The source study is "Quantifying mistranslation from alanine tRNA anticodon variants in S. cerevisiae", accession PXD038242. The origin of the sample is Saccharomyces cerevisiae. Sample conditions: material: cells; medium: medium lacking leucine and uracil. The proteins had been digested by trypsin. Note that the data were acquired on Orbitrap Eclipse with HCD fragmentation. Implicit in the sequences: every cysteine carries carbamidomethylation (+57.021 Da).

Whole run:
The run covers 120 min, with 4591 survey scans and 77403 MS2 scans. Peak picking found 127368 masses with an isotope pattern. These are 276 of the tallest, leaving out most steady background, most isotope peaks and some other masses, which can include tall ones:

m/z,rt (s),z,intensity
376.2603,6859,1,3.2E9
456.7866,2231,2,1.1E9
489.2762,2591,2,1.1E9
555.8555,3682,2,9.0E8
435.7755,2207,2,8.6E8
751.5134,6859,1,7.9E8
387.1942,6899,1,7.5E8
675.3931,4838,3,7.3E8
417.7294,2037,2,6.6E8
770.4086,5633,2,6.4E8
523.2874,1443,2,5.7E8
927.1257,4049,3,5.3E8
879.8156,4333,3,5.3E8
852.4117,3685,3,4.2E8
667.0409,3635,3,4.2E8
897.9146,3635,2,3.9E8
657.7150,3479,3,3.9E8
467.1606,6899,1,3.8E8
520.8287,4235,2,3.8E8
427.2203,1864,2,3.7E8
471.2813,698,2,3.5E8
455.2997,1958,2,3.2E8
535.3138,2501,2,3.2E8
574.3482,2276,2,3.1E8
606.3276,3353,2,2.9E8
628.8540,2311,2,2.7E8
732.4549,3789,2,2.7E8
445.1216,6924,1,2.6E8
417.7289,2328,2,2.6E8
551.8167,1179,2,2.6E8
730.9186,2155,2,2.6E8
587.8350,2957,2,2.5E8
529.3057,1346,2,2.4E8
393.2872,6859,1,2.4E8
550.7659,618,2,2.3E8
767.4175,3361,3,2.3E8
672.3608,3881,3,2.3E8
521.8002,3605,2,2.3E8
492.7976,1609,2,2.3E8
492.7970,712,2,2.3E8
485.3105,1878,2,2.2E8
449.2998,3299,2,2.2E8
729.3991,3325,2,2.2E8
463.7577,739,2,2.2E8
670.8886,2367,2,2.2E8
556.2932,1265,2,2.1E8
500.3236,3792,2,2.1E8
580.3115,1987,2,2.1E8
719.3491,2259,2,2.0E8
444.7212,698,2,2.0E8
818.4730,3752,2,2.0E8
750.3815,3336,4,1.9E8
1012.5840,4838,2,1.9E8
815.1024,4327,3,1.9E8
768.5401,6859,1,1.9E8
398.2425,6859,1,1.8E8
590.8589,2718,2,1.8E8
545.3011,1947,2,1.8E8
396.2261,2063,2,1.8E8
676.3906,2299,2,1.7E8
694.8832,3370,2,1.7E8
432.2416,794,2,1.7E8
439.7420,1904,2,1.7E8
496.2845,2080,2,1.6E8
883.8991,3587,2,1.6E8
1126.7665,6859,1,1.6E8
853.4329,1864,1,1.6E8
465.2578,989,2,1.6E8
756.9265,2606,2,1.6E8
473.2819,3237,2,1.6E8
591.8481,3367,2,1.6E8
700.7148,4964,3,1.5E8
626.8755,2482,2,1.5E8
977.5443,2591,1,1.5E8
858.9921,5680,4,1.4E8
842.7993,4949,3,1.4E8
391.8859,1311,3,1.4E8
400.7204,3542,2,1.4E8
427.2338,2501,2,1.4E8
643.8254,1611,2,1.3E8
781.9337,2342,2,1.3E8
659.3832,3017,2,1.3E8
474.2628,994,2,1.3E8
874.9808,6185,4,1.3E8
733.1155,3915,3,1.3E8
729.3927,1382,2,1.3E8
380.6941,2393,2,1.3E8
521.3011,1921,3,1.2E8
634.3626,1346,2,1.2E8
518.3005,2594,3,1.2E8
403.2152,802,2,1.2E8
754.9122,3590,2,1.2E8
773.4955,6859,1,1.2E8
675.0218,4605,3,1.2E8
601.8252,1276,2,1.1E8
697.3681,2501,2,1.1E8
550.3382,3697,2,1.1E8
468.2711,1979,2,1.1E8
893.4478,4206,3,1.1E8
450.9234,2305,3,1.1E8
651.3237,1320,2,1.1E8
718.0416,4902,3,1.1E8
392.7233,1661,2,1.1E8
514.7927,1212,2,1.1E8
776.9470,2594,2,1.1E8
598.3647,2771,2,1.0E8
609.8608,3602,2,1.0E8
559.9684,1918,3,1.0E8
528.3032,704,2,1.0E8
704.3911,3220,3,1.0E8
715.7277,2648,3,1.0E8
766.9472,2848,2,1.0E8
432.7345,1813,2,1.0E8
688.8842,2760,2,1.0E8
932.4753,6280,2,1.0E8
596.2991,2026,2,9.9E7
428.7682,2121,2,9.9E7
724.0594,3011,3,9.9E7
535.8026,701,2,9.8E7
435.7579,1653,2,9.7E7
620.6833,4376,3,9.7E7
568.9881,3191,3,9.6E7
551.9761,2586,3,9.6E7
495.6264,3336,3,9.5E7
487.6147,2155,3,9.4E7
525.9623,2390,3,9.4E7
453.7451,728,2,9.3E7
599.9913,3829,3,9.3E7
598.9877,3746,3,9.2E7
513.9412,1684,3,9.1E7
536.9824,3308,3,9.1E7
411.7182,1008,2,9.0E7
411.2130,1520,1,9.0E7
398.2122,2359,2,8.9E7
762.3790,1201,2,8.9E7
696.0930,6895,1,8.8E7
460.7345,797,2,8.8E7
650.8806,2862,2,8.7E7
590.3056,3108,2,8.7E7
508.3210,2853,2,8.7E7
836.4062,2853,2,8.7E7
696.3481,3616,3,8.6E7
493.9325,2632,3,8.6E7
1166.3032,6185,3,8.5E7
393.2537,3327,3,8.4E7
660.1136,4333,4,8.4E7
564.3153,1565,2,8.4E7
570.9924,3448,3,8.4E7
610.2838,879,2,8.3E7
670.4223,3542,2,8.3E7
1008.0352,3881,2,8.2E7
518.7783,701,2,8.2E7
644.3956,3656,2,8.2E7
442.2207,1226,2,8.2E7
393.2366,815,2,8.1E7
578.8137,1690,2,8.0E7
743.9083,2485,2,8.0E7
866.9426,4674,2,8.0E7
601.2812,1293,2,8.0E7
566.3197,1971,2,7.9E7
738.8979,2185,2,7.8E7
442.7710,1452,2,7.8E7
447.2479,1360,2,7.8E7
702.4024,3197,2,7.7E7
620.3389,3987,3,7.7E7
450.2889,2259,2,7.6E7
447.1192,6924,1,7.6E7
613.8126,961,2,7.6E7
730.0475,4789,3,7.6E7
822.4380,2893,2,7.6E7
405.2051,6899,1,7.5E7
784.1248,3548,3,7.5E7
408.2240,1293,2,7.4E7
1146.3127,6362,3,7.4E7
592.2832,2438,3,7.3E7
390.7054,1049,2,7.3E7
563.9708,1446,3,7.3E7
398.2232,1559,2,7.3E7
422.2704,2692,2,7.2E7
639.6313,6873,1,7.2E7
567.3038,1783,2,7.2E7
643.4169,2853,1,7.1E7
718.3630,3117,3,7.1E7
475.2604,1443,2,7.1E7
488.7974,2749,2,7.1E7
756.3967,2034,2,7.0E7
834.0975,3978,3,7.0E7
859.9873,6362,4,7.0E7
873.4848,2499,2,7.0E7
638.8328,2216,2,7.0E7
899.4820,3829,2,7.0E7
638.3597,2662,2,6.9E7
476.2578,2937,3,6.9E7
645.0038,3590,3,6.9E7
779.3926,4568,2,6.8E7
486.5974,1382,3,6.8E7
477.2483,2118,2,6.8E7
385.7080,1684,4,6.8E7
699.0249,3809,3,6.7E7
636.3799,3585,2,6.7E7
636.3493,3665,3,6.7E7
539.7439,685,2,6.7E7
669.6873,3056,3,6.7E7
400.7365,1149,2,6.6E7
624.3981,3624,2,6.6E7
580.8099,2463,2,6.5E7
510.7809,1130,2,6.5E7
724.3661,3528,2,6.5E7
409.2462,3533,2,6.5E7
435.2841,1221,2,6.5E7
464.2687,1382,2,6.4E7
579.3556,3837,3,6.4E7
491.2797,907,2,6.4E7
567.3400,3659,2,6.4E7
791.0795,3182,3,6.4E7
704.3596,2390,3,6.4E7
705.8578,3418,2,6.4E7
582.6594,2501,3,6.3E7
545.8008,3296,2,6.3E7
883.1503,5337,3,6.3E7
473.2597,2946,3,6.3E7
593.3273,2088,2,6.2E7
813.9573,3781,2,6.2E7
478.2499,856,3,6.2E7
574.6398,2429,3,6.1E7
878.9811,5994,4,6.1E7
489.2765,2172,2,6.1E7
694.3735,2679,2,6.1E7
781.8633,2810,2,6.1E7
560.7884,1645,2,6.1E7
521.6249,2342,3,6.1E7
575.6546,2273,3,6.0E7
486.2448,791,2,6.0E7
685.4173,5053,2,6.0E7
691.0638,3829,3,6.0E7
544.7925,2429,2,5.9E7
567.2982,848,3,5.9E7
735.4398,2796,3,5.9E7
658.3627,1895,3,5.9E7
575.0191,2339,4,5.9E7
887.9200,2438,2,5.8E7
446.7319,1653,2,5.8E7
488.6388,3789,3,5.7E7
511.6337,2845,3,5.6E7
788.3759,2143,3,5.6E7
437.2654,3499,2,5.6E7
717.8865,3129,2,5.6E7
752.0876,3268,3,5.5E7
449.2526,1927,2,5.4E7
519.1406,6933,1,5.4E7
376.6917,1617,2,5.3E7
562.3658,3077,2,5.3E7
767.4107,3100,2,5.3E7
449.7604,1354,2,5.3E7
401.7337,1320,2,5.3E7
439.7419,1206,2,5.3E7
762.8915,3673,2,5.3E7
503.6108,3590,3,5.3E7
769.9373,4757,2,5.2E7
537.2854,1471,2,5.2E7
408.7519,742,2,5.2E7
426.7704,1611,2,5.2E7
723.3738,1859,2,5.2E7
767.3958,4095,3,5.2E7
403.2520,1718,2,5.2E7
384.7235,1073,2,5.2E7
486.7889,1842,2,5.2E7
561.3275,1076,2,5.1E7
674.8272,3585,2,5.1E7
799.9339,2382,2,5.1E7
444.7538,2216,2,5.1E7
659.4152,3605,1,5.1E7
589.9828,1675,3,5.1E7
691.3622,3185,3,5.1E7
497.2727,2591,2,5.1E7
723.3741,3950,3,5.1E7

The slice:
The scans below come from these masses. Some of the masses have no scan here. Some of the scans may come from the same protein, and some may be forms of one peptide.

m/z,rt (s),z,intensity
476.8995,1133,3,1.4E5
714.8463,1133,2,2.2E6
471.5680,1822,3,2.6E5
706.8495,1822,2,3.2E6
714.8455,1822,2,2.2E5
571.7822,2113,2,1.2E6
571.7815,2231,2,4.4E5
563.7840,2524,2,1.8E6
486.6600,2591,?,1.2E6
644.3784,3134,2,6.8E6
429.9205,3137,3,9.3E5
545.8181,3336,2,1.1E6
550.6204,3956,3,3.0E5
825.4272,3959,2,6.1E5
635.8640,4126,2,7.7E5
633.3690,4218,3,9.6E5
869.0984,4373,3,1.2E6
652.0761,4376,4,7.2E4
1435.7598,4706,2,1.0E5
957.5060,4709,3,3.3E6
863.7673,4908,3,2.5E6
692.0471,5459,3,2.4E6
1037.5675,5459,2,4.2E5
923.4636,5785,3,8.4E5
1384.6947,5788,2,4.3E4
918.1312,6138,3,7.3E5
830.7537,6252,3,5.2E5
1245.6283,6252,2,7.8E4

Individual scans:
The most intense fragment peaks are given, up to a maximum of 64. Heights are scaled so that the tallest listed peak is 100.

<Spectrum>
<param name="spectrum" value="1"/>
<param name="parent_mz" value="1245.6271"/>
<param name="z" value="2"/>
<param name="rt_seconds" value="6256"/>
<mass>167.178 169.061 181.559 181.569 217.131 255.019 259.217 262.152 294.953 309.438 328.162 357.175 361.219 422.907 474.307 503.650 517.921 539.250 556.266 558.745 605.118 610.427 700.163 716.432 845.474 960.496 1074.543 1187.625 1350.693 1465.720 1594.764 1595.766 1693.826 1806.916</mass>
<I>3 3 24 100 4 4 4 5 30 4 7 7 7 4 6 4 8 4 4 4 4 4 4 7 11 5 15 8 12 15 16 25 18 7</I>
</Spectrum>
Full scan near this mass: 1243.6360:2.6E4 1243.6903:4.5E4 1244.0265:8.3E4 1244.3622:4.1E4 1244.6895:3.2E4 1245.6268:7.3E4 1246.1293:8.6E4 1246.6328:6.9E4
Shortlist:
* AAGQLDQLVEDYINDELEIVSR (near certain)
Source protein: L-2-aminoadipate reductase (LYS2, P07702)
Fragment annotation:
mz,ion
262.152,y2
361.219,y3
474.307,y4
716.432,y6
845.474,y7
960.496,y8
1074.543,y9
1187.625,y10
1350.693,y11
1465.720,y12
1594.764,y13
1693.826,y14
1806.916,y15
328.162,b4
539.250,b6-NH3
357.175,internal QLD
1595.766,y13 iso1

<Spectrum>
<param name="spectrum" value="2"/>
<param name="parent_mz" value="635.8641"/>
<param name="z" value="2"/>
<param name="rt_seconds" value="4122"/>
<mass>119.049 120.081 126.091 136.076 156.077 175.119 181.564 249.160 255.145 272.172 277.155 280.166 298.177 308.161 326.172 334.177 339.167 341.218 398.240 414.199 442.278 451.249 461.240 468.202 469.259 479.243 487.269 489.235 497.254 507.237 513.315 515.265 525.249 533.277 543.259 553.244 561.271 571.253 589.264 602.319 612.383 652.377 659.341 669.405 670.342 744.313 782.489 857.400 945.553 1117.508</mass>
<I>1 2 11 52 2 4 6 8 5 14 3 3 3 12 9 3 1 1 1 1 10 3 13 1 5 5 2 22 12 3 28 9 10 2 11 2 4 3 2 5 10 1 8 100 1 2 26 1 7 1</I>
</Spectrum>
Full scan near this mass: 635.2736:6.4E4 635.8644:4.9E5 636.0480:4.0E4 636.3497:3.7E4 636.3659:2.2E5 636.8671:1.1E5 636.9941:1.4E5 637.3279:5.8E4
Shortlist:
* (pyro)-QTIYLGVAK(ac)PR (near certain)
Source protein: L-2-aminoadipate reductase (LYS2, P07702)
Fragment annotation:
mz,ion
175.119,y1
272.172,y2
442.278,y3
513.315,y4
612.383,y5
669.405,y6
782.489,y7
945.553,y8
326.172,b3
489.235,b4
602.319,b5
659.341,b6
255.145,y2-NH3
652.377,y6-NH3
308.161,b3-H2O
298.177,a3
461.240,a4
249.160,internal IY-CO
277.155,internal IY
334.177,internal YLG
341.218,internal VAK(ac)
398.240,internal GVAK(ac)
126.091,immonium K(ac)-NH3
136.076,immonium Y

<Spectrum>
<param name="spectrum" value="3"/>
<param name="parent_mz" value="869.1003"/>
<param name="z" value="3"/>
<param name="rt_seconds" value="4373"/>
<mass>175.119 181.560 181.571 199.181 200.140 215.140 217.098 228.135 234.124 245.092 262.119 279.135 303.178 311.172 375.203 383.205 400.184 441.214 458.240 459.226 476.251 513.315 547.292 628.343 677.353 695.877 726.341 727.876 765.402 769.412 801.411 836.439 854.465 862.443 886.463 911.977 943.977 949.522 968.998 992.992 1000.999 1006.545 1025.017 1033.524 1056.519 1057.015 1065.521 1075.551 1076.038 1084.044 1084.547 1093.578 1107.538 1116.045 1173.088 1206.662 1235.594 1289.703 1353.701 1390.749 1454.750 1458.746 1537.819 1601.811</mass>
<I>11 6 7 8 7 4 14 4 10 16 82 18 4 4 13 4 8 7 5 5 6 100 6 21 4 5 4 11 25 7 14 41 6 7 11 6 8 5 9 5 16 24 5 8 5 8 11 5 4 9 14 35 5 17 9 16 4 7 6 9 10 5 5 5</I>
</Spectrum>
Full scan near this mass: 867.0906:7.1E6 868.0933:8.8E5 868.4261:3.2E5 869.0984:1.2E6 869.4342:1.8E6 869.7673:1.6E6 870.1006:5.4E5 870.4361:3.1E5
Shortlist:
* FNLTENDK(ac)FTM(ox)LSGIAHDPIQR (near certain)
Source protein: L-2-aminoadipate reductase (LYS2, P07702)
Fragment annotation:
mz,ion
175.119,y1
303.178,y2
513.315,y4
628.343,y5
765.402,y6
383.205,y6^2
836.439,y7
949.522,y8
1006.545,y9
1093.578,y10
547.292,y10^2
1206.662,y11
1353.701,y12
677.353,y12^2
1454.750,y13
727.876,y13^2
1601.811,y14
801.411,y14^2
886.463,y15^2
943.977,y16^2
1000.999,y17^2
1065.521,y18^2
1116.045,y19^2
262.119,b2
375.203,b3
476.251,b4
1289.703,y12-CH4SO
1390.749,y13-CH4SO
695.877,y13-CH4SO^2
1537.819,y14-CH4SO
769.412,y14-CH4SO^2
854.465,y15-CH4SO^2
911.977,y16-CH4SO^2
968.998,y17-CH4SO^2
1033.524,y18-CH4SO^2
1056.519,y18-H2O^2
1057.015,y18-NH3^2
1084.044,y19-CH4SO^2
1107.538,y19-NH3^2
245.092,b2-NH3
458.240,b4-H2O
459.226,b4-NH3
234.124,a2
200.140,internal NL-CO
215.140,internal LT
228.135,internal NL
400.184,internal NDK(ac)
1084.547,y19-CH4SO^2 iso1

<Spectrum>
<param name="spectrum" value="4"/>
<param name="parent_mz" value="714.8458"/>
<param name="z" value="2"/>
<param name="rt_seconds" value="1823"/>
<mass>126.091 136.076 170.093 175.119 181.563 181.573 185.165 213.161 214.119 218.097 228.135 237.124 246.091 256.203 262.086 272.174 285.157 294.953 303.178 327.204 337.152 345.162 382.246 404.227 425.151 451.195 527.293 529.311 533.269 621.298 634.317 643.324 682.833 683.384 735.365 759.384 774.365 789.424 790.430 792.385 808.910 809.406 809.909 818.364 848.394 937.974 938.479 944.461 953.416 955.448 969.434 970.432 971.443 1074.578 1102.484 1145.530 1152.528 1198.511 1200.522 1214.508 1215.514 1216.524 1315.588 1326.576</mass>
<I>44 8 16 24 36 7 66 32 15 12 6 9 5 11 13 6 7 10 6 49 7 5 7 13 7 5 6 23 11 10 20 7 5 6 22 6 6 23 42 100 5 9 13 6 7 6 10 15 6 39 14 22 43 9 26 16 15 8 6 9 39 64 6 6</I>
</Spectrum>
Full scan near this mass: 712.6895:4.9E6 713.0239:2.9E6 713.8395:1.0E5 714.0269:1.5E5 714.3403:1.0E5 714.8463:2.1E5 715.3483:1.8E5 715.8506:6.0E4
Shortlist:
* IVNM(ox)YGTTETQR (near certain)
Source protein: L-2-aminoadipate reductase (LYS2, P07702)
Fragment annotation:
mz,ion
175.119,y1
303.178,y2
404.227,y3
533.269,y4
634.317,y5
735.365,y6
792.385,y7
955.448,y8
1102.484,y9
1216.524,y10
1315.588,y11
213.161,b2
327.204,b3
1152.528,y10-CH4SO
1198.511,y10-H2O
185.165,a2
214.119,internal VN
262.086,internal NM(ox)
425.151,internal NM(ox)Y
136.076,immonium Y

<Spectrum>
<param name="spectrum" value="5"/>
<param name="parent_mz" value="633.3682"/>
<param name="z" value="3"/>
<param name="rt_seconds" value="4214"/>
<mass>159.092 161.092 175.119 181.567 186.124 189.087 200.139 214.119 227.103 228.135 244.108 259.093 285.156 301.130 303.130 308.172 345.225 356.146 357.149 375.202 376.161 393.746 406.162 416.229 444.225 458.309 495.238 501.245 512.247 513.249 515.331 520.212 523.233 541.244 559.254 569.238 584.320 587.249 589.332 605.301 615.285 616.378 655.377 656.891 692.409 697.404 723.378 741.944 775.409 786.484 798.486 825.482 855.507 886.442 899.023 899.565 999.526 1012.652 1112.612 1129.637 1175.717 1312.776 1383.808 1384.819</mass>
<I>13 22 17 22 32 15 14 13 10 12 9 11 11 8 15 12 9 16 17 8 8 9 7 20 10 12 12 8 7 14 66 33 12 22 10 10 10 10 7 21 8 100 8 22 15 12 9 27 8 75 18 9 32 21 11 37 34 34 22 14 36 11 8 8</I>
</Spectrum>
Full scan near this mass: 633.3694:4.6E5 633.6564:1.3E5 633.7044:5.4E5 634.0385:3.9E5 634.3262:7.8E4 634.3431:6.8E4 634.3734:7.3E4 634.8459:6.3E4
Shortlist:
* TSNIVAHYLIK(ac)TGIK(ac)R (very likely)
Source protein: L-2-aminoadipate reductase (LYS2, P07702)
Fragment annotation:
mz,ion
175.119,y1
345.225,y2
458.309,y3
515.331,y4
616.378,y5
786.484,y6
393.746,y6^2
899.565,y7
1012.652,y8
1175.717,y9
1312.776,y10
656.891,y10^2
1383.808,y11
692.409,y11^2
741.944,y12^2
798.486,y13^2
855.507,y14^2
899.023,y15^2
189.087,b2
303.130,b3
723.378,b7
886.442,b8
999.526,b9
1112.612,b10
161.092,a2
200.139,internal NI-CO
228.135,internal NI
301.130,internal HY
308.172,internal VAH
1384.819,y11 iso1

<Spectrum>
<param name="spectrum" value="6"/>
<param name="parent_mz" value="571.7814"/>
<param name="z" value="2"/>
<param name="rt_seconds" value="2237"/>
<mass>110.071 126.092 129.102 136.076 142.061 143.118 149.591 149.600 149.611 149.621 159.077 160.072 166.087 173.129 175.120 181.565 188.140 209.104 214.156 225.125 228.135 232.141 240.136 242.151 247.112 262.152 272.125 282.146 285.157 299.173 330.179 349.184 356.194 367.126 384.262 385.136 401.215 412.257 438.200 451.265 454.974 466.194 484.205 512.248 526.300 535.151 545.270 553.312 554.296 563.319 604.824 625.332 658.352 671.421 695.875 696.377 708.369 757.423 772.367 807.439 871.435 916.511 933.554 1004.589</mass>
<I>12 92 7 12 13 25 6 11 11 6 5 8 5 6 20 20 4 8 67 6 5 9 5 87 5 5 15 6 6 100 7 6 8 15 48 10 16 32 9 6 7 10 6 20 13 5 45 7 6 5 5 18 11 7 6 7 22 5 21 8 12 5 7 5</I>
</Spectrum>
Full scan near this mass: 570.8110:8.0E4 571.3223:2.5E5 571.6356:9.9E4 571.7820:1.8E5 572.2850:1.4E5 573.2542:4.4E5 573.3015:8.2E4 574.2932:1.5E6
Shortlist:
* GDVVM(ox)IYSSR (very likely)
Source protein: L-2-aminoadipate reductase (LYS2, P07702)
Fragment annotation:
mz,ion
175.120,y1
262.152,y2
349.184,y3
512.248,y4
625.332,y5
772.367,y6
871.435,y7
272.125,b3
708.369,y6-CH4SO
807.439,y7-CH4SO
136.076,immonium Y

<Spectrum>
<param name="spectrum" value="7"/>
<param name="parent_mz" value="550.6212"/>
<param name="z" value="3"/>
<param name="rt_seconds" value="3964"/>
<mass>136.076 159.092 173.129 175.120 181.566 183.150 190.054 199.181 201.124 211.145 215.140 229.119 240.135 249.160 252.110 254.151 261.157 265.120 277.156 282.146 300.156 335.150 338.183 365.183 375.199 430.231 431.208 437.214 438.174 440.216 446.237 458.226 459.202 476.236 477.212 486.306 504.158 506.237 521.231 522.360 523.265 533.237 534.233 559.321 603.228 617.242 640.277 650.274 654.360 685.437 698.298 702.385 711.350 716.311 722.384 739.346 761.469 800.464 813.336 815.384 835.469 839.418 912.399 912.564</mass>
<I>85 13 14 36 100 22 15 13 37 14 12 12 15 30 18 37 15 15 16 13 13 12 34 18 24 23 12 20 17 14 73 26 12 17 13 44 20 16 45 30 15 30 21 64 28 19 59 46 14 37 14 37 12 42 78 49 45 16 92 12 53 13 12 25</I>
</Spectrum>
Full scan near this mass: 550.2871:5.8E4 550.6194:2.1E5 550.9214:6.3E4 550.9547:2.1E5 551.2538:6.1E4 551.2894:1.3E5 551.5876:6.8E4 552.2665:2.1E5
Shortlist:
* VTGDDDIVLYIANNK (near certain)
Source protein: L-2-aminoadipate reductase (LYS2, P07702)
Fragment annotation:
mz,ion
261.157,y2
375.199,y3
446.237,y4
559.321,y5
722.384,y6
835.469,y7
201.124,b2
603.228,b6
716.311,b7
815.384,b8
240.135,b3-H2O
698.298,b7-H2O
173.129,a2
136.076,immonium Y

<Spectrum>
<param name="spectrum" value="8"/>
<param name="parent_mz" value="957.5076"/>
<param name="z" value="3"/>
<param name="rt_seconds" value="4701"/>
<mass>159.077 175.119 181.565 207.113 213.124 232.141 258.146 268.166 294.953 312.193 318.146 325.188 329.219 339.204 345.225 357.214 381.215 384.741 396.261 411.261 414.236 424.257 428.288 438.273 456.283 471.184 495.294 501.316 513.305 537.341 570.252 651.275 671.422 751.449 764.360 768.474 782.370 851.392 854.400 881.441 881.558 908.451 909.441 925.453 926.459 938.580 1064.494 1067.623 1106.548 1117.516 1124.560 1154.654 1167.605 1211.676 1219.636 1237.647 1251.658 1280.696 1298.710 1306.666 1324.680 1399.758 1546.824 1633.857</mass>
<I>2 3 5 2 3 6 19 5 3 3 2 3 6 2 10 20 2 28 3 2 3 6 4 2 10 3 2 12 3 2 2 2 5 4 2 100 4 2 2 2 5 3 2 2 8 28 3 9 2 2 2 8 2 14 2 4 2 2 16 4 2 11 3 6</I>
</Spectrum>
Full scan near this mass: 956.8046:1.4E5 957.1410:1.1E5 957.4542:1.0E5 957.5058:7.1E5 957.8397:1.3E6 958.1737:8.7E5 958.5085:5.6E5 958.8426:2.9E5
Shortlist:
* TGVVVGPDSNPTLSFTSGSEGIPK(ac)GVLGR (near certain)
Source protein: L-2-aminoadipate reductase (LYS2, P07702)
Fragment annotation:
mz,ion
175.119,y1
232.141,y2
345.225,y3
501.316,y5
671.422,y6
768.474,y7
384.741,y7^2
881.558,y8
938.580,y9
1067.623,y10
1154.654,y11
1211.676,y12
1298.710,y13
1399.758,y14
1546.824,y15
1633.857,y16
159.077,b2
258.146,b3
357.214,b4
456.283,b5
513.305,b6
926.459,b10
1124.560,b12
1237.647,b13
1324.680,b14
751.449,y7-NH3
1280.696,y13-H2O
339.204,b4-H2O
438.273,b5-H2O
495.294,b6-H2O
908.451,b10-H2O
909.441,b10-NH3
1106.548,b12-H2O
1219.636,b13-H2O
1306.666,b14-H2O
329.219,a4
428.288,a5
268.166,internal PK(ac)
312.193,internal PTL
325.188,internal PK(ac)G
424.257,internal PK(ac)GV
537.341,internal PK(ac)GVL

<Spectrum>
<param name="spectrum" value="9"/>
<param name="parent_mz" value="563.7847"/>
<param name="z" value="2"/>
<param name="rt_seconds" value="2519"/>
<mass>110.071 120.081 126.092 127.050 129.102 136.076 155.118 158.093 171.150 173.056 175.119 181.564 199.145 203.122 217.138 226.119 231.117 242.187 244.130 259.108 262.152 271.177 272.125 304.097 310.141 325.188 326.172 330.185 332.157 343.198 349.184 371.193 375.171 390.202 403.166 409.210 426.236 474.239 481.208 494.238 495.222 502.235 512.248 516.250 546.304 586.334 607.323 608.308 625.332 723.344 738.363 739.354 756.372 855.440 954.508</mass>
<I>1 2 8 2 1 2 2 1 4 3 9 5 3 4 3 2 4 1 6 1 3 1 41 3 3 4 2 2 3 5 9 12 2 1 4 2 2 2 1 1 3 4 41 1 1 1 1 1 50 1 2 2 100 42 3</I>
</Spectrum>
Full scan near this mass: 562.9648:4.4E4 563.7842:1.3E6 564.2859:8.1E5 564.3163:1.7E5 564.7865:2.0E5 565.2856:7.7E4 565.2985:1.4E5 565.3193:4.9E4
Relative to scan 6, the neutral mass is about 15.99 Da lighter. Recurring here: that scan's b3, y1, y2, y3, y4 and y5. Moved by the same mass: scan 6's y6 to 756.372, y7 to 855.440.
Shortlist:
* GDVVMIYSSR (near certain)
Source protein: L-2-aminoadipate reductase (LYS2, P07702)
Fragment annotation:
mz,ion
175.119,y1
262.152,y2
349.184,y3
512.248,y4
625.332,y5
756.372,y6
855.440,y7
954.508,y8
173.056,b2
272.125,b3
371.193,b4
502.235,b5
158.093,y1-NH3
332.157,y3-NH3
494.238,y4-H2O
495.222,y4-NH3
607.323,y5-H2O
608.308,y5-NH3
738.363,y6-H2O
244.130,a3
343.198,a4
474.239,a5
171.150,internal VV-CO
199.145,internal VV
203.122,internal VM-CO
231.117,internal VM
330.185,internal VVM
136.076,immonium Y

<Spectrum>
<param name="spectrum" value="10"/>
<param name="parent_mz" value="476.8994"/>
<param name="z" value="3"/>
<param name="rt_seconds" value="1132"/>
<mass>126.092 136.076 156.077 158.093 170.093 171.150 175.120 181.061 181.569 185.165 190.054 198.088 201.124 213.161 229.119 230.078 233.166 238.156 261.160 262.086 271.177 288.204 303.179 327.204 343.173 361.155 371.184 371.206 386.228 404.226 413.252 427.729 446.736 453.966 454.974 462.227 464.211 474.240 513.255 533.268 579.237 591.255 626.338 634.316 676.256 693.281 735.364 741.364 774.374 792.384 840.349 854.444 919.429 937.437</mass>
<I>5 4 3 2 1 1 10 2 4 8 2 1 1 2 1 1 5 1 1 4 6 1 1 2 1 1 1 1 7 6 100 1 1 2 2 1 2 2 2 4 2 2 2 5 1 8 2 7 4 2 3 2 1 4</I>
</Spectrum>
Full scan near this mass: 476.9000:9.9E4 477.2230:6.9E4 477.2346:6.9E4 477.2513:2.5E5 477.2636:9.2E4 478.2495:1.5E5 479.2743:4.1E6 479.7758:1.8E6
The same neutral mass as scan 4, in a different charge state, but 12 min earlier. The peaks in common include scan 4's b3, y1, y2, y3, y4, y5, y6 and y7.
Shortlist:
* IVNM(ox)YGTTETQR (near certain)
Source protein: L-2-aminoadipate reductase (LYS2, P07702)
Fragment annotation:
mz,ion
175.120,y1
303.179,y2
404.226,y3
533.268,y4
634.316,y5
735.364,y6
792.384,y7
213.161,b2
327.204,b3
474.240,b4
158.093,y1-NH3
774.374,y7-H2O
937.437,y8-H2O
185.165,a2
361.155,internal VNM(ox)
136.076,immonium Y
Probably mixed in: LFNDSSDR (2+), giving b2 261.160, y4 464.211, y5 579.237, y6 693.281, y7 840.349

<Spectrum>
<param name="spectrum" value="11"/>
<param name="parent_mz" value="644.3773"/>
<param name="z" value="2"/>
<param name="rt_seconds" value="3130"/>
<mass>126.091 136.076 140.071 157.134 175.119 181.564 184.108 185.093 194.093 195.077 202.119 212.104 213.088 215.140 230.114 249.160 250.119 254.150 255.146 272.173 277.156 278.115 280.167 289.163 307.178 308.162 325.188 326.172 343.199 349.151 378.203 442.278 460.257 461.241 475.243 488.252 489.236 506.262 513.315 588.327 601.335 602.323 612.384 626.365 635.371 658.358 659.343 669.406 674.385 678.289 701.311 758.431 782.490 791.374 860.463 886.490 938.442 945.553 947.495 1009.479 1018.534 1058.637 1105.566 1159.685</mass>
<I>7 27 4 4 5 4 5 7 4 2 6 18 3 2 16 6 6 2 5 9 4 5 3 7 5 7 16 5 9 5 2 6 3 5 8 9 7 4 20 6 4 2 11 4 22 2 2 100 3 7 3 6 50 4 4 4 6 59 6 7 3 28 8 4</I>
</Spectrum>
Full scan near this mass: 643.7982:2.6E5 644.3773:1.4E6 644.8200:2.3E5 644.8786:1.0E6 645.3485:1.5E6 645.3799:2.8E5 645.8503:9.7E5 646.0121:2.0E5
Against scan 2, the neutral mass is about 17.03 Da heavier. Recurring here: scan 2's y1, y2, y3, y4, y5, y6, y7 and y8. Shifted by that mass: that scan's b3 to 343.199, b4 to 506.262.
Shortlist:
* QTIYLGVAK(ac)PR (near certain)
Source protein: L-2-aminoadipate reductase (LYS2, P07702)
Fragment annotation:
mz,ion
175.119,y1
272.173,y2
442.278,y3
513.315,y4
612.384,y5
669.406,y6
782.490,y7
945.553,y8
1058.637,y9
1159.685,y10
230.114,b2
343.199,b3
506.262,b4
255.146,y2-NH3
212.104,b2-H2O
213.088,b2-NH3
325.188,b3-H2O
326.172,b3-NH3
488.252,b4-H2O
489.236,b4-NH3
601.335,b5-H2O
602.323,b5-NH3
658.358,b6-H2O
659.343,b6-NH3
202.119,a2
635.371,precursor-H2O^2
215.140,internal TI
249.160,internal IY-CO
277.156,internal IY
378.203,internal TIY
126.091,immonium K(ac)-NH3
136.076,immonium Y
Probably mixed in: NYAFLGEEGMR (2+), giving b2 278.115, b3 349.151, y6 678.289, y7 791.374, y8 938.442, y9 1009.479

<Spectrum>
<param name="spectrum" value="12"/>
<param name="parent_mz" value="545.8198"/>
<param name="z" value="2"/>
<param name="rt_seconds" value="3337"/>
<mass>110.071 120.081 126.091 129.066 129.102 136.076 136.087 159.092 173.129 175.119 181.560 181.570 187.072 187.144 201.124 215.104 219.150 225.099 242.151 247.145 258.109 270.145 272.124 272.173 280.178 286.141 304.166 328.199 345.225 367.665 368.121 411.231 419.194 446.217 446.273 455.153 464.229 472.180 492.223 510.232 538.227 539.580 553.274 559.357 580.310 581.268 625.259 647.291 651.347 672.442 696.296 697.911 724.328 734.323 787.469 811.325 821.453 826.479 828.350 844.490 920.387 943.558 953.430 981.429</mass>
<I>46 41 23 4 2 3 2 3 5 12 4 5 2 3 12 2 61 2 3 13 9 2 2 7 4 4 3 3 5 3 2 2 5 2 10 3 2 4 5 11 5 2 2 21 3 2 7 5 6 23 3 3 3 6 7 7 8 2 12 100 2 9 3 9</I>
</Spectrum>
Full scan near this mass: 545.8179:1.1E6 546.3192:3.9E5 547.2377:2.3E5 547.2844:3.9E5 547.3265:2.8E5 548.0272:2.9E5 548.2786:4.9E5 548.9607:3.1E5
Shortlist:
* FVGDILTK(ac)R (near certain)
Source protein: L-2-aminoadipate reductase (LYS2, P07702)
Fragment annotation:
mz,ion
175.119,y1
345.225,y2
446.273,y3
559.357,y4
672.442,y5
787.469,y6
844.490,y7
943.558,y8
247.145,b2
304.166,b3
419.194,b4
328.199,y2-NH3
826.479,y7-H2O
219.150,a2
272.124,internal VGD
286.141,internal GDI
120.081,immonium F
126.091,immonium K(ac)-NH3

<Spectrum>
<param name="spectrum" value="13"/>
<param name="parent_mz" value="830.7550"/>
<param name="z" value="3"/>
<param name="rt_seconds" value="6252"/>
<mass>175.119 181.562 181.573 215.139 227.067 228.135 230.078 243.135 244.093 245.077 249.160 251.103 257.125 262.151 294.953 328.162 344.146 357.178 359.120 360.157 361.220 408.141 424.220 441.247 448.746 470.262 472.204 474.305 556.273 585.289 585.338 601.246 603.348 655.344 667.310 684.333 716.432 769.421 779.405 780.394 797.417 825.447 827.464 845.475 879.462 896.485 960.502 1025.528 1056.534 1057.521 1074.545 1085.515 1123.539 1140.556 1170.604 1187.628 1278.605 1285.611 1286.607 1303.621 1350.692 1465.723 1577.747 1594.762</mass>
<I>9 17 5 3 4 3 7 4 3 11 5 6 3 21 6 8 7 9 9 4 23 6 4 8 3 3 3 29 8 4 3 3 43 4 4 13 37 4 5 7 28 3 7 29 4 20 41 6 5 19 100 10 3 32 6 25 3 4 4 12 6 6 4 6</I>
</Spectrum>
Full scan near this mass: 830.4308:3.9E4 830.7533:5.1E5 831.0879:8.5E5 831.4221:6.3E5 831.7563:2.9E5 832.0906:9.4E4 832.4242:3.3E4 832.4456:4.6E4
The same neutral mass as scan 1, in a different charge state and at about the same time. Shared peaks include scan 1's y6, y7, y8, y9, y10, y11, y12 and y13.
Shortlist:
* AAGQLDQLVEDYINDELEIVSR (near certain)
Source protein: L-2-aminoadipate reductase (LYS2, P07702)
Fragment annotation:
mz,ion
175.119,y1
262.151,y2
361.220,y3
474.305,y4
603.348,y5
716.432,y6
845.475,y7
960.502,y8
1074.545,y9
1187.628,y10
1350.692,y11
1465.723,y12
1594.762,y13
328.162,b4
441.247,b5
556.273,b6
684.333,b7
797.417,b8
896.485,b9
1025.528,b10
1140.556,b11
1303.621,b12
585.338,y5-H2O
827.464,y7-H2O
1056.534,y9-H2O
1057.521,y9-NH3
1170.604,y10-NH3
1577.747,y13-NH3
424.220,b5-NH3
667.310,b7-NH3
779.405,b8-H2O
780.394,b8-NH3
879.462,b9-NH3
1123.539,b11-NH3
1285.611,b12-H2O
769.421,a8
215.139,internal EL-CO
227.067,internal ED-H2O
228.135,internal IN
230.078,internal ND
243.135,internal EL
244.093,internal DQ
245.077,internal ED
257.125,internal AGQ
344.146,internal VED
357.178,internal QLD
359.120,internal NDE
408.141,internal EDY
470.262,internal LDQL
472.204,internal INDE
1286.607,b12-H2O iso1

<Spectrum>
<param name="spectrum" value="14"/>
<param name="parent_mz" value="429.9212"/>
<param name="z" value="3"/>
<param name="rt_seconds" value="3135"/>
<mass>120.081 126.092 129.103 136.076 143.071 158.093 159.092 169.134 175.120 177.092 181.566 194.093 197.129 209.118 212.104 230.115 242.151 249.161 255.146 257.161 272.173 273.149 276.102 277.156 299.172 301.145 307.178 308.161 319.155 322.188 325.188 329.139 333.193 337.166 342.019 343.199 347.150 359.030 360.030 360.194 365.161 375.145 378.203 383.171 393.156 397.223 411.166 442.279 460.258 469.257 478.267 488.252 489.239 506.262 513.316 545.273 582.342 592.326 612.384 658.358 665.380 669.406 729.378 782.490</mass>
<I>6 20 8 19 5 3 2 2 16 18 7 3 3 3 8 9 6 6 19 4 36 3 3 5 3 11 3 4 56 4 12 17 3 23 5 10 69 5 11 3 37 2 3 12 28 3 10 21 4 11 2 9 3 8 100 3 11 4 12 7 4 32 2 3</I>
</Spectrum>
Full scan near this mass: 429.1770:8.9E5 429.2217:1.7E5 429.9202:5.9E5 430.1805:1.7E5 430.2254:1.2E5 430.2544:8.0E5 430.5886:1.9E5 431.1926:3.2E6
The same neutral mass as scan 11, in a different charge state and at about the same time. Recurring here: scan 11's b4, y1, y2, y3, y4, y5, y6 and y7.
Shortlist:
* QTIYLGVAK(ac)PR (near certain)
Source protein: L-2-aminoadipate reductase (LYS2, P07702)
Fragment annotation:
mz,ion
175.120,y1
272.173,y2
442.279,y3
513.316,y4
257.161,y4^2
612.384,y5
669.406,y6
782.490,y7
230.115,b2
343.199,b3
506.262,b4
158.093,y1-NH3
255.146,y2-NH3
212.104,b2-H2O
325.188,b3-H2O
488.252,b4-H2O
489.239,b4-NH3
658.358,b6-H2O
478.267,a4
242.151,internal AK(ac)
249.161,internal IY-CO
277.156,internal IY
360.194,internal TIY-H2O
378.203,internal TIY
126.092,immonium K(ac)-NH3
136.076,immonium Y

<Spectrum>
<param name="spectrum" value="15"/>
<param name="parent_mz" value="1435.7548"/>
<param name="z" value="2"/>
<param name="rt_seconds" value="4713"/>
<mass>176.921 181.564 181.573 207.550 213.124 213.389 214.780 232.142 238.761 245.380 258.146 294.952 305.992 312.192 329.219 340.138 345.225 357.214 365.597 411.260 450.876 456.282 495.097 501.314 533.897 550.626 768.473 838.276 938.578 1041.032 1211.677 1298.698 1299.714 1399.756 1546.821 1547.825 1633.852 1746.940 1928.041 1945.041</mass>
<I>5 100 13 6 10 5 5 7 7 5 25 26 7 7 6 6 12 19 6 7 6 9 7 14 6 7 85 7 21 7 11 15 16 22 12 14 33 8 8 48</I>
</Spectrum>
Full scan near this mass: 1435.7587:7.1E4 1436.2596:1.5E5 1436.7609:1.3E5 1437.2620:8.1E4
Same neutral mass as scan 8, at another charge and at about the same time. Shared peaks include scan 8's y5, y7, y9, y12, y13, y14, y15 and y16.
Shortlist:
* TGVVVGPDSNPTLSFTSGSEGIPK(ac)GVLGR (near certain)
Source protein: L-2-aminoadipate reductase (LYS2, P07702)
Fragment annotation:
mz,ion
232.142,y2
345.225,y3
501.314,y5
768.473,y7
938.578,y9
1211.677,y12
1298.698,y13
1399.756,y14
1546.821,y15
1633.852,y16
1746.940,y17
1945.041,y19
258.146,b3
357.214,b4
456.282,b5
329.219,a4
312.192,internal PTL
1547.825,y15 iso1

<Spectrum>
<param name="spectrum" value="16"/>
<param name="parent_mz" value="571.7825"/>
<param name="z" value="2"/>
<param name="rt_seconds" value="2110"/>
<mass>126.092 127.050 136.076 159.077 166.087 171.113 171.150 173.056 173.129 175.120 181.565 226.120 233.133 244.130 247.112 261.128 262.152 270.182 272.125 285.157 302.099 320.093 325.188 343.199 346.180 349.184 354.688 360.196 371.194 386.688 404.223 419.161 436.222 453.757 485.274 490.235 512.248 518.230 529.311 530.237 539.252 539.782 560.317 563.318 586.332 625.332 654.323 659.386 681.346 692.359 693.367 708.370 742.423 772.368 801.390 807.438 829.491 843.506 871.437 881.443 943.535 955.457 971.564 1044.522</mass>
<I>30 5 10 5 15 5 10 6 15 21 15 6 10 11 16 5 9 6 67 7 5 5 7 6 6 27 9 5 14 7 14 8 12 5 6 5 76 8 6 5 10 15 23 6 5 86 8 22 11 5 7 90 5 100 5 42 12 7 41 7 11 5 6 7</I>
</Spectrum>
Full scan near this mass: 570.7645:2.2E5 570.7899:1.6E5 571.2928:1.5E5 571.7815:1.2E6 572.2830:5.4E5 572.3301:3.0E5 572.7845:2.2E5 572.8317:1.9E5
The same precursor as scan 6, but 2 min earlier. The peaks in common include that scan's b3, y1, y2, y3, y4, y5, y6 and y7.
Shortlist:
* GDVVM(ox)IYSSR (near certain)
Source protein: L-2-aminoadipate reductase (LYS2, P07702)
Fragment annotation:
mz,ion
175.120,y1
262.152,y2
349.184,y3
512.248,y4
625.332,y5
772.368,y6
386.688,y6^2
871.437,y7
436.222,y7^2
173.056,b2
272.125,b3
371.194,b4
518.230,b5
708.370,y6-CH4SO
354.688,y6-CH4SO^2
807.438,y7-CH4SO
404.223,y7-CH4SO^2
244.130,a3
343.199,a4
490.235,a5
539.782,precursor-CH4SO^2
233.133,internal M(ox)I-CO
247.112,internal VM(ox)
261.128,internal M(ox)I
346.180,internal VVM(ox)
360.196,internal VM(ox)I
136.076,immonium Y

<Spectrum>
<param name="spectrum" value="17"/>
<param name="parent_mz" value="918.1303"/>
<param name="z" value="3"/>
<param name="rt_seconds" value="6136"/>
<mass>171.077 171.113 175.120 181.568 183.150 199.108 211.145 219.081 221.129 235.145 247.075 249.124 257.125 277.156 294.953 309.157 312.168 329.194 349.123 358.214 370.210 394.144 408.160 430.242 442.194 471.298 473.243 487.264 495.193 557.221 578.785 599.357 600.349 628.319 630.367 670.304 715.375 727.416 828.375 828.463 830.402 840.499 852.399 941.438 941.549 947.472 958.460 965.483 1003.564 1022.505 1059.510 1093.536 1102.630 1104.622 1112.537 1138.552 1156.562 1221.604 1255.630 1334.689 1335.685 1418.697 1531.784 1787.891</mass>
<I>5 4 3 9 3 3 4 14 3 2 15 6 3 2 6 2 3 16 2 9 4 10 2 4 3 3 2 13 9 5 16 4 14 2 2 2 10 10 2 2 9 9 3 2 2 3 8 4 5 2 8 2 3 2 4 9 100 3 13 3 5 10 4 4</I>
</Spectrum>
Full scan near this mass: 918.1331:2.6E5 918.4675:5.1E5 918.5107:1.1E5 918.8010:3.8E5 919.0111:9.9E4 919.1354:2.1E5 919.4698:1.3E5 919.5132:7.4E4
Shortlist:
* DMFTPLFLGAQLYVPTQDDIGTPGR (near certain)
Source protein: L-2-aminoadipate reductase (LYS2, P07702)
Fragment annotation:
mz,ion
175.120,y1
329.194,y3
430.242,y4
487.264,y5
600.349,y6
715.375,y7
830.402,y8
958.460,y9
1059.510,y10
1156.562,y11
578.785,y11^2
1255.630,y12
628.319,y12^2
1418.697,y13
1531.784,y14
1787.891,y17
247.075,b2
394.144,b3
495.193,b4
852.399,b7
965.483,b8
1022.505,b9
1093.536,b10
1221.604,b11
1334.689,b12
312.168,y3-NH3
941.438,y9-NH3
1138.552,y11-H2O
947.472,b8-H2O
219.081,a2
171.113,internal LG
183.150,internal PL-CO
199.108,internal TP
211.145,internal PL
221.129,internal FT-CO
249.124,internal FT
257.125,internal GAQ
277.156,internal LY
358.214,internal PLF
370.210,internal LGAQ
442.194,internal PTQD
471.298,internal PLFL
557.221,internal PTQDD
599.357,internal PLFLGA
670.304,internal PTQDDI
1335.685,b12 iso1

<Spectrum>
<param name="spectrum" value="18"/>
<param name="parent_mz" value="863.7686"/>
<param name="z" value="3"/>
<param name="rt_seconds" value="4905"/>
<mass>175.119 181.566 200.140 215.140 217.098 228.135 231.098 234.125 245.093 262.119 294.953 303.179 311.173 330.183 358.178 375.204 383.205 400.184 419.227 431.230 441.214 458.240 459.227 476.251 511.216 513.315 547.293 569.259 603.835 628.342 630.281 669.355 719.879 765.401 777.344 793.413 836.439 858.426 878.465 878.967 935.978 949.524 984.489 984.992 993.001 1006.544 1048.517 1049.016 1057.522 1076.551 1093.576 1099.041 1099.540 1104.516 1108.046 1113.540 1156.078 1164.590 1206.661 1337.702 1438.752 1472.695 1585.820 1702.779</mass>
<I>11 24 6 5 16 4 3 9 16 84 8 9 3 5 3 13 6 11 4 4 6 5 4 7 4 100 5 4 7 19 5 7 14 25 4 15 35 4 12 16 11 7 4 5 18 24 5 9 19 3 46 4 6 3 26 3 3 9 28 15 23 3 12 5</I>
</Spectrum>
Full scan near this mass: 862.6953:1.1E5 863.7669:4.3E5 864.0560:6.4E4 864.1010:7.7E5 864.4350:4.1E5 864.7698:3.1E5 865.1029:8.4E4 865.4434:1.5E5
Relative to scan 3, this peptide measures about 16.00 Da lighter. Shared peaks include scan 3's y6, y6^2, y7, y8, y9, y10, y10^2 and y11. Shifted by that mass, divided by the ion's charge: scan 3's y12 to 1337.702, y12^2 to 669.355, y13 to 1438.752, y13^2 to 719.879, y14 to 1585.820.
Shortlist:
* FNLTENDK(ac)FTMLSGIAHDPIQR (near certain)
Source protein: L-2-aminoadipate reductase (LYS2, P07702)
Fragment annotation:
mz,ion
175.119,y1
303.179,y2
513.315,y4
628.342,y5
765.401,y6
383.205,y6^2
836.439,y7
949.524,y8
1006.544,y9
1093.576,y10
547.293,y10^2
1206.661,y11
603.835,y11^2
1337.702,y12
669.355,y12^2
1438.752,y13
719.879,y13^2
1585.820,y14
793.413,y14^2
878.465,y15^2
935.978,y16^2
993.001,y17^2
1057.522,y18^2
1108.046,y19^2
1164.590,y20^2
262.119,b2
375.204,b3
476.251,b4
1076.551,y10-NH3
984.489,y17-NH3^2
1048.517,y18-H2O^2
1049.016,y18-NH3^2
1099.041,y19-H2O^2
1099.540,y19-NH3^2
1156.078,y20-NH3^2
245.093,b2-NH3
358.178,b3-NH3
458.240,b4-H2O
459.227,b4-NH3
234.125,a2
200.140,internal NL-CO
215.140,internal LT
228.135,internal NL
231.098,internal TE
400.184,internal NDK(ac)
419.227,internal K(ac)FT
878.967,y15^2 iso1
984.992,y17-NH3^2 iso1

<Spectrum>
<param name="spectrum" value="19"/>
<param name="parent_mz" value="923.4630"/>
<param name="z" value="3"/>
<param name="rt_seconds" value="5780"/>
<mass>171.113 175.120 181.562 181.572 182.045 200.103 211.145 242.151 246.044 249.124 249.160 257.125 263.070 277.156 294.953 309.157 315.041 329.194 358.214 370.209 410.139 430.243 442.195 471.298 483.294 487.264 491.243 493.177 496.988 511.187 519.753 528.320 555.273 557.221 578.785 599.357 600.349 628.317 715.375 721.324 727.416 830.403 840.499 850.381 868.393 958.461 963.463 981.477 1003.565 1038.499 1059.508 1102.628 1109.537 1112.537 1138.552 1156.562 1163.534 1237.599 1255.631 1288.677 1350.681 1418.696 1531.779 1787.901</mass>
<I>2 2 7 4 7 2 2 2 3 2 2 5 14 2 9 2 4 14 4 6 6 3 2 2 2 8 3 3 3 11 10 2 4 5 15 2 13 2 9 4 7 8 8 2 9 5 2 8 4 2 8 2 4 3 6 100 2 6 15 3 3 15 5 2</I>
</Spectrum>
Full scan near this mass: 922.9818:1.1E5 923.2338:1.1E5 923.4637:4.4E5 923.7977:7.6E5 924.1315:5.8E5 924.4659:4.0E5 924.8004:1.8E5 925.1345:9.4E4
Against scan 17, the neutral mass is about 16.00 Da heavier. Recurring here: that scan's y10, y11, y11^2, y12, y12^2, y13, y14 and y17. Shifted by that mass: that scan's b2 to 263.070, b3 to 410.139, b4 to 511.187, b7 to 868.393, b8 to 981.477.
Shortlist:
* DM(ox)FTPLFLGAQLYVPTQDDIGTPGR (near certain)
Source protein: L-2-aminoadipate reductase (LYS2, P07702)
Fragment annotation:
mz,ion
175.120,y1
329.194,y3
430.243,y4
487.264,y5
600.349,y6
715.375,y7
830.403,y8
958.461,y9
1059.508,y10
1156.562,y11
578.785,y11^2
1255.631,y12
628.317,y12^2
1418.696,y13
1531.779,y14
1787.901,y17
263.070,b2
410.139,b3
511.187,b4
721.324,b6
868.393,b7
981.477,b8
1038.499,b9
1109.537,b10
1237.599,b11
1350.681,b12
1138.552,y11-H2O
493.177,b4-H2O
850.381,b7-H2O
963.463,b8-H2O
171.113,internal LG
200.103,internal AQ
211.145,internal PL
242.151,internal QL
249.124,internal FT
249.160,internal LY-CO
257.125,internal GAQ
277.156,internal LY
358.214,internal PLF
370.209,internal LGAQ
442.195,internal PTQD
471.298,internal PLFL
528.320,internal PLFLG
557.221,internal PTQDD
599.357,internal PLFLGA

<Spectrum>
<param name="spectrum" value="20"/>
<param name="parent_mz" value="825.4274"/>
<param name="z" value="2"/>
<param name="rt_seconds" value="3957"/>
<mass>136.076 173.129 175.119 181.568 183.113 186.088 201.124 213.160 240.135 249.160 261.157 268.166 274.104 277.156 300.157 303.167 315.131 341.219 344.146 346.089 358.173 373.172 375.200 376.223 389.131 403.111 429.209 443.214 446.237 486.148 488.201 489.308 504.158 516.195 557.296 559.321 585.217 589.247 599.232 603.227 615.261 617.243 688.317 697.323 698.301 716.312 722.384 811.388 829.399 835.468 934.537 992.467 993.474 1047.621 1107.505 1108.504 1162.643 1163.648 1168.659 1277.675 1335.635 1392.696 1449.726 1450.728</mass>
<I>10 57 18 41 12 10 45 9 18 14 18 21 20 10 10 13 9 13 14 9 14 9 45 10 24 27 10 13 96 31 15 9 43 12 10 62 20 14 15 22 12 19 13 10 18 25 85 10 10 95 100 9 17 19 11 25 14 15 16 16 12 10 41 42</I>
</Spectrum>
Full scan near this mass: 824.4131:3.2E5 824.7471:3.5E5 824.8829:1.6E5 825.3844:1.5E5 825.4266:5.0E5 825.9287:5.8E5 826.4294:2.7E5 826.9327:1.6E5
Same neutral mass as scan 7, at another charge and at about the same time. The peaks in common include that scan's b6, b7, y2, y3, y4, y5, y6 and y7.
Shortlist:
* VTGDDDIVLYIANNK (near certain)
Source protein: L-2-aminoadipate reductase (LYS2, P07702)
Fragment annotation:
mz,ion
261.157,y2
375.200,y3
446.237,y4
559.321,y5
722.384,y6
835.468,y7
934.537,y8
1047.621,y9
1162.643,y10
1277.675,y11
1392.696,y12
1449.726,y13
201.124,b2
373.172,b4
488.201,b5
603.227,b6
716.312,b7
358.173,y3-NH3
429.209,y4-NH3
183.113,b2-H2O
240.135,b3-H2O
585.217,b6-H2O
698.301,b7-H2O
173.129,a2
688.317,a7
186.088,internal AN
213.160,internal IV
249.160,internal LY-CO
274.104,internal TGD
277.156,internal LY
344.146,internal DDI
346.089,internal DDD
376.223,internal VLY
389.131,internal TGDD
403.111,internal GDDD
443.214,internal DDIV
489.308,internal IVLY
136.076,immonium Y
1163.648,y10 iso1
1450.728,y13 iso1

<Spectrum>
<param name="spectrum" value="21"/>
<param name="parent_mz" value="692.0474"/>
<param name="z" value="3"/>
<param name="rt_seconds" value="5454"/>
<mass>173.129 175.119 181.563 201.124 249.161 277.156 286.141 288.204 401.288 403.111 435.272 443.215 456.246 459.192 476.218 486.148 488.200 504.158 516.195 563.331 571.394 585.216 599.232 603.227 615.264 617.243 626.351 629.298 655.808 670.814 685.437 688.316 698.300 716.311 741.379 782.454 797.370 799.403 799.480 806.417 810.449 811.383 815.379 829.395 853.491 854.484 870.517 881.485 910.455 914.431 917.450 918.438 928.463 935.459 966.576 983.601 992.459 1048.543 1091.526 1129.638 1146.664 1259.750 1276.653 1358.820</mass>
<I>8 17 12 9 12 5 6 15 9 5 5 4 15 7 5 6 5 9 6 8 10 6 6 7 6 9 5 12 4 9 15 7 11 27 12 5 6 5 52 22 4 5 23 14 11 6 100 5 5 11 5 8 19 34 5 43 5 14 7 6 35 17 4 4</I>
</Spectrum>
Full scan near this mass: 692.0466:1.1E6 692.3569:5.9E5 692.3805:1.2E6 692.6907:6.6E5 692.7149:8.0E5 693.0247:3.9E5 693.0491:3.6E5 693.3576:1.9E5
Relative to scan 7, the neutral mass is about 424.28 Da heavier. Shared peaks include scan 7's b2, b6, b7 and b8. Moved by the same mass: that scan's y2 to 685.437 (y5 here), y3 to 799.480 (y6 here), y4 to 870.517 (y7 here), y5 to 983.601 (y8 here), y6 to 1146.664 (y9 here).
Shortlist:
* VTGDDDIVLYIANNK(ac)ILR (near certain)
Source protein: L-2-aminoadipate reductase (LYS2, P07702)
Fragment annotation:
mz,ion
175.119,y1
288.204,y2
401.288,y3
571.394,y4
685.437,y5
799.480,y6
870.517,y7
983.601,y8
1146.664,y9
1259.750,y10
1358.820,y11
201.124,b2
488.200,b5
603.227,b6
716.311,b7
815.379,b8
928.463,b9
1091.526,b10
782.454,y6-NH3
853.491,y7-NH3
966.576,y8-NH3
1129.638,y9-NH3
585.216,b6-H2O
698.300,b7-H2O
797.370,b8-H2O
910.455,b9-H2O
173.129,a2
688.316,a7
249.161,internal LY-CO
277.156,internal LY
403.111,internal GDDD
443.215,internal DDIV

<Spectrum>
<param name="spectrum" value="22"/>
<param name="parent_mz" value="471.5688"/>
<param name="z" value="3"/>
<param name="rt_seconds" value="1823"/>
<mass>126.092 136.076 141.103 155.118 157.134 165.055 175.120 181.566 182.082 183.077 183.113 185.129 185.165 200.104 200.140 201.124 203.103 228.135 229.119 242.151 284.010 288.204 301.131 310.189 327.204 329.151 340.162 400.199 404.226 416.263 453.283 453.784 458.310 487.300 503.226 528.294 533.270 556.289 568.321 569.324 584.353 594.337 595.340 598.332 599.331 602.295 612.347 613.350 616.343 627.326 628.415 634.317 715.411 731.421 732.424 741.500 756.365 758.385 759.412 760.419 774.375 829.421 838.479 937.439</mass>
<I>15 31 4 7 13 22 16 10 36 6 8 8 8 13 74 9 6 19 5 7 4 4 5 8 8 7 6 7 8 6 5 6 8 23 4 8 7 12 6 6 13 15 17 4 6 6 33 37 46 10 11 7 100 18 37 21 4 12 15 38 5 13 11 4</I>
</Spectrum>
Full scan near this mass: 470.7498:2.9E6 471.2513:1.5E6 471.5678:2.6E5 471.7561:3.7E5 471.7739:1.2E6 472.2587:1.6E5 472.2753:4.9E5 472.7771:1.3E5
Relative to scan 10, this peptide measures about 15.99 Da lighter. The peaks in common include that scan's b3, y1, y3, y4 and y5.
Shortlist:
* IVNMYGTTETQR (very likely)
Source protein: L-2-aminoadipate reductase (LYS2, P07702)
Fragment annotation:
mz,ion
175.120,y1
404.226,y3
533.270,y4
634.317,y5
327.204,b3
774.375,y7-H2O
937.439,y8-H2O
185.165,a2
136.076,immonium Y

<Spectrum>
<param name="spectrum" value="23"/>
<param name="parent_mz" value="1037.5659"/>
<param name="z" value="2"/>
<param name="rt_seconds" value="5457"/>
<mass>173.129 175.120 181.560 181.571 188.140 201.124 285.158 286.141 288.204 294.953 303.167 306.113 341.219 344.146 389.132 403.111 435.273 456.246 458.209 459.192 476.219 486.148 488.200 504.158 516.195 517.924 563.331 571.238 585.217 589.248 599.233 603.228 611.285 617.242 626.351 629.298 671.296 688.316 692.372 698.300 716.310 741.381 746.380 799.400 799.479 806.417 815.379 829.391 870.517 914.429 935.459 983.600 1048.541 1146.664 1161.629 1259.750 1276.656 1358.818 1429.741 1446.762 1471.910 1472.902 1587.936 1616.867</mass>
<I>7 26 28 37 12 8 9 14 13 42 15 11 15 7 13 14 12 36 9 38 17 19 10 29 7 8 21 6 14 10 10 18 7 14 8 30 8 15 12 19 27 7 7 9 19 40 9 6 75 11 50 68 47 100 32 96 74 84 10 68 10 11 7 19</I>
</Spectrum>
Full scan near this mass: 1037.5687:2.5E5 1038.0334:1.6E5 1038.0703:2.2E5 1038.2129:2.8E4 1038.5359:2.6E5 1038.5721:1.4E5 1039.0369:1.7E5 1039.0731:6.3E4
Same neutral mass as scan 21, in a different charge state and at about the same time. Shared peaks include that scan's y1, y2, y6, y7, y8, y9, y10 and y11.
Shortlist:
* VTGDDDIVLYIANNK(ac)ILR (near certain)
Source protein: L-2-aminoadipate reductase (LYS2, P07702)
Fragment annotation:
mz,ion
175.120,y1
288.204,y2
799.479,y6
870.517,y7
983.600,y8
1146.664,y9
1259.750,y10
1358.818,y11
1471.910,y12
201.124,b2
488.200,b5
603.228,b6
716.310,b7
815.379,b8
585.217,b6-H2O
698.300,b7-H2O
173.129,a2
688.316,a7
344.146,internal DDI
389.132,internal TGDD
403.111,internal GDDD
1472.902,y12 iso1

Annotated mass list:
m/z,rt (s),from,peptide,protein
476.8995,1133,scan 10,IVNM(ox)YGTTETQR,LYS2
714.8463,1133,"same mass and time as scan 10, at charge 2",IVNM(ox)YGTTETQR,LYS2
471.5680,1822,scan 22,IVNMYGTTETQR,LYS2
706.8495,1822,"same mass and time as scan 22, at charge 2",IVNMYGTTETQR,LYS2
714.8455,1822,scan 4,IVNM(ox)YGTTETQR,LYS2
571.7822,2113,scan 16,GDVVM(ox)IYSSR,LYS2
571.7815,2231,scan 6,GDVVM(ox)IYSSR,LYS2
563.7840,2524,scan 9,GDVVMIYSSR,LYS2
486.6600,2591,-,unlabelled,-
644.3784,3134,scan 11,QTIYLGVAK(ac)PR,LYS2
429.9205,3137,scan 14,QTIYLGVAK(ac)PR,LYS2
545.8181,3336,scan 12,FVGDILTK(ac)R,LYS2
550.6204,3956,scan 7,VTGDDDIVLYIANNK,LYS2
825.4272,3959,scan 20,VTGDDDIVLYIANNK,LYS2
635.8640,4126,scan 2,(pyro)-QTIYLGVAK(ac)PR,LYS2
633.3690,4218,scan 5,TSNIVAHYLIK(ac)TGIK(ac)R,LYS2
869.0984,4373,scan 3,FNLTENDK(ac)FTM(ox)LSGIAHDPIQR,LYS2
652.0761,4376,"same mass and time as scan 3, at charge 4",FNLTENDK(ac)FTM(ox)LSGIAHDPIQR,LYS2
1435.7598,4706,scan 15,TGVVVGPDSNPTLSFTSGSEGIPK(ac)GVLGR,LYS2
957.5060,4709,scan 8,TGVVVGPDSNPTLSFTSGSEGIPK(ac)GVLGR,LYS2
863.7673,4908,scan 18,FNLTENDK(ac)FTMLSGIAHDPIQR,LYS2
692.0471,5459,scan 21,VTGDDDIVLYIANNK(ac)ILR,LYS2
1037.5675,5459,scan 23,VTGDDDIVLYIANNK(ac)ILR,LYS2
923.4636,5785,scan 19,DM(ox)FTPLFLGAQLYVPTQDDIGTPGR,LYS2
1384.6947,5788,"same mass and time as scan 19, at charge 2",DM(ox)FTPLFLGAQLYVPTQDDIGTPGR,LYS2
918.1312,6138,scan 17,DMFTPLFLGAQLYVPTQDDIGTPGR,LYS2
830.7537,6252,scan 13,AAGQLDQLVEDYINDELEIVSR,LYS2
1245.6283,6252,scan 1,AAGQLDQLVEDYINDELEIVSR,LYS2

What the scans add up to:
- Scans 1, 2, 3, 4, 5, 6, 7, 8, 9, 10, 11, 12, 13, 14, 15, 16, 17, 18, 19, 20, 21, 22 and 23: 11 peptides of L-2-aminoadipate reductase (LYS2, P07702). These scans cover residues 69-86, 278-303, 333-343, 350-371, 406-434, 449-495, 534-542 and 556-567 of its 1392 residues.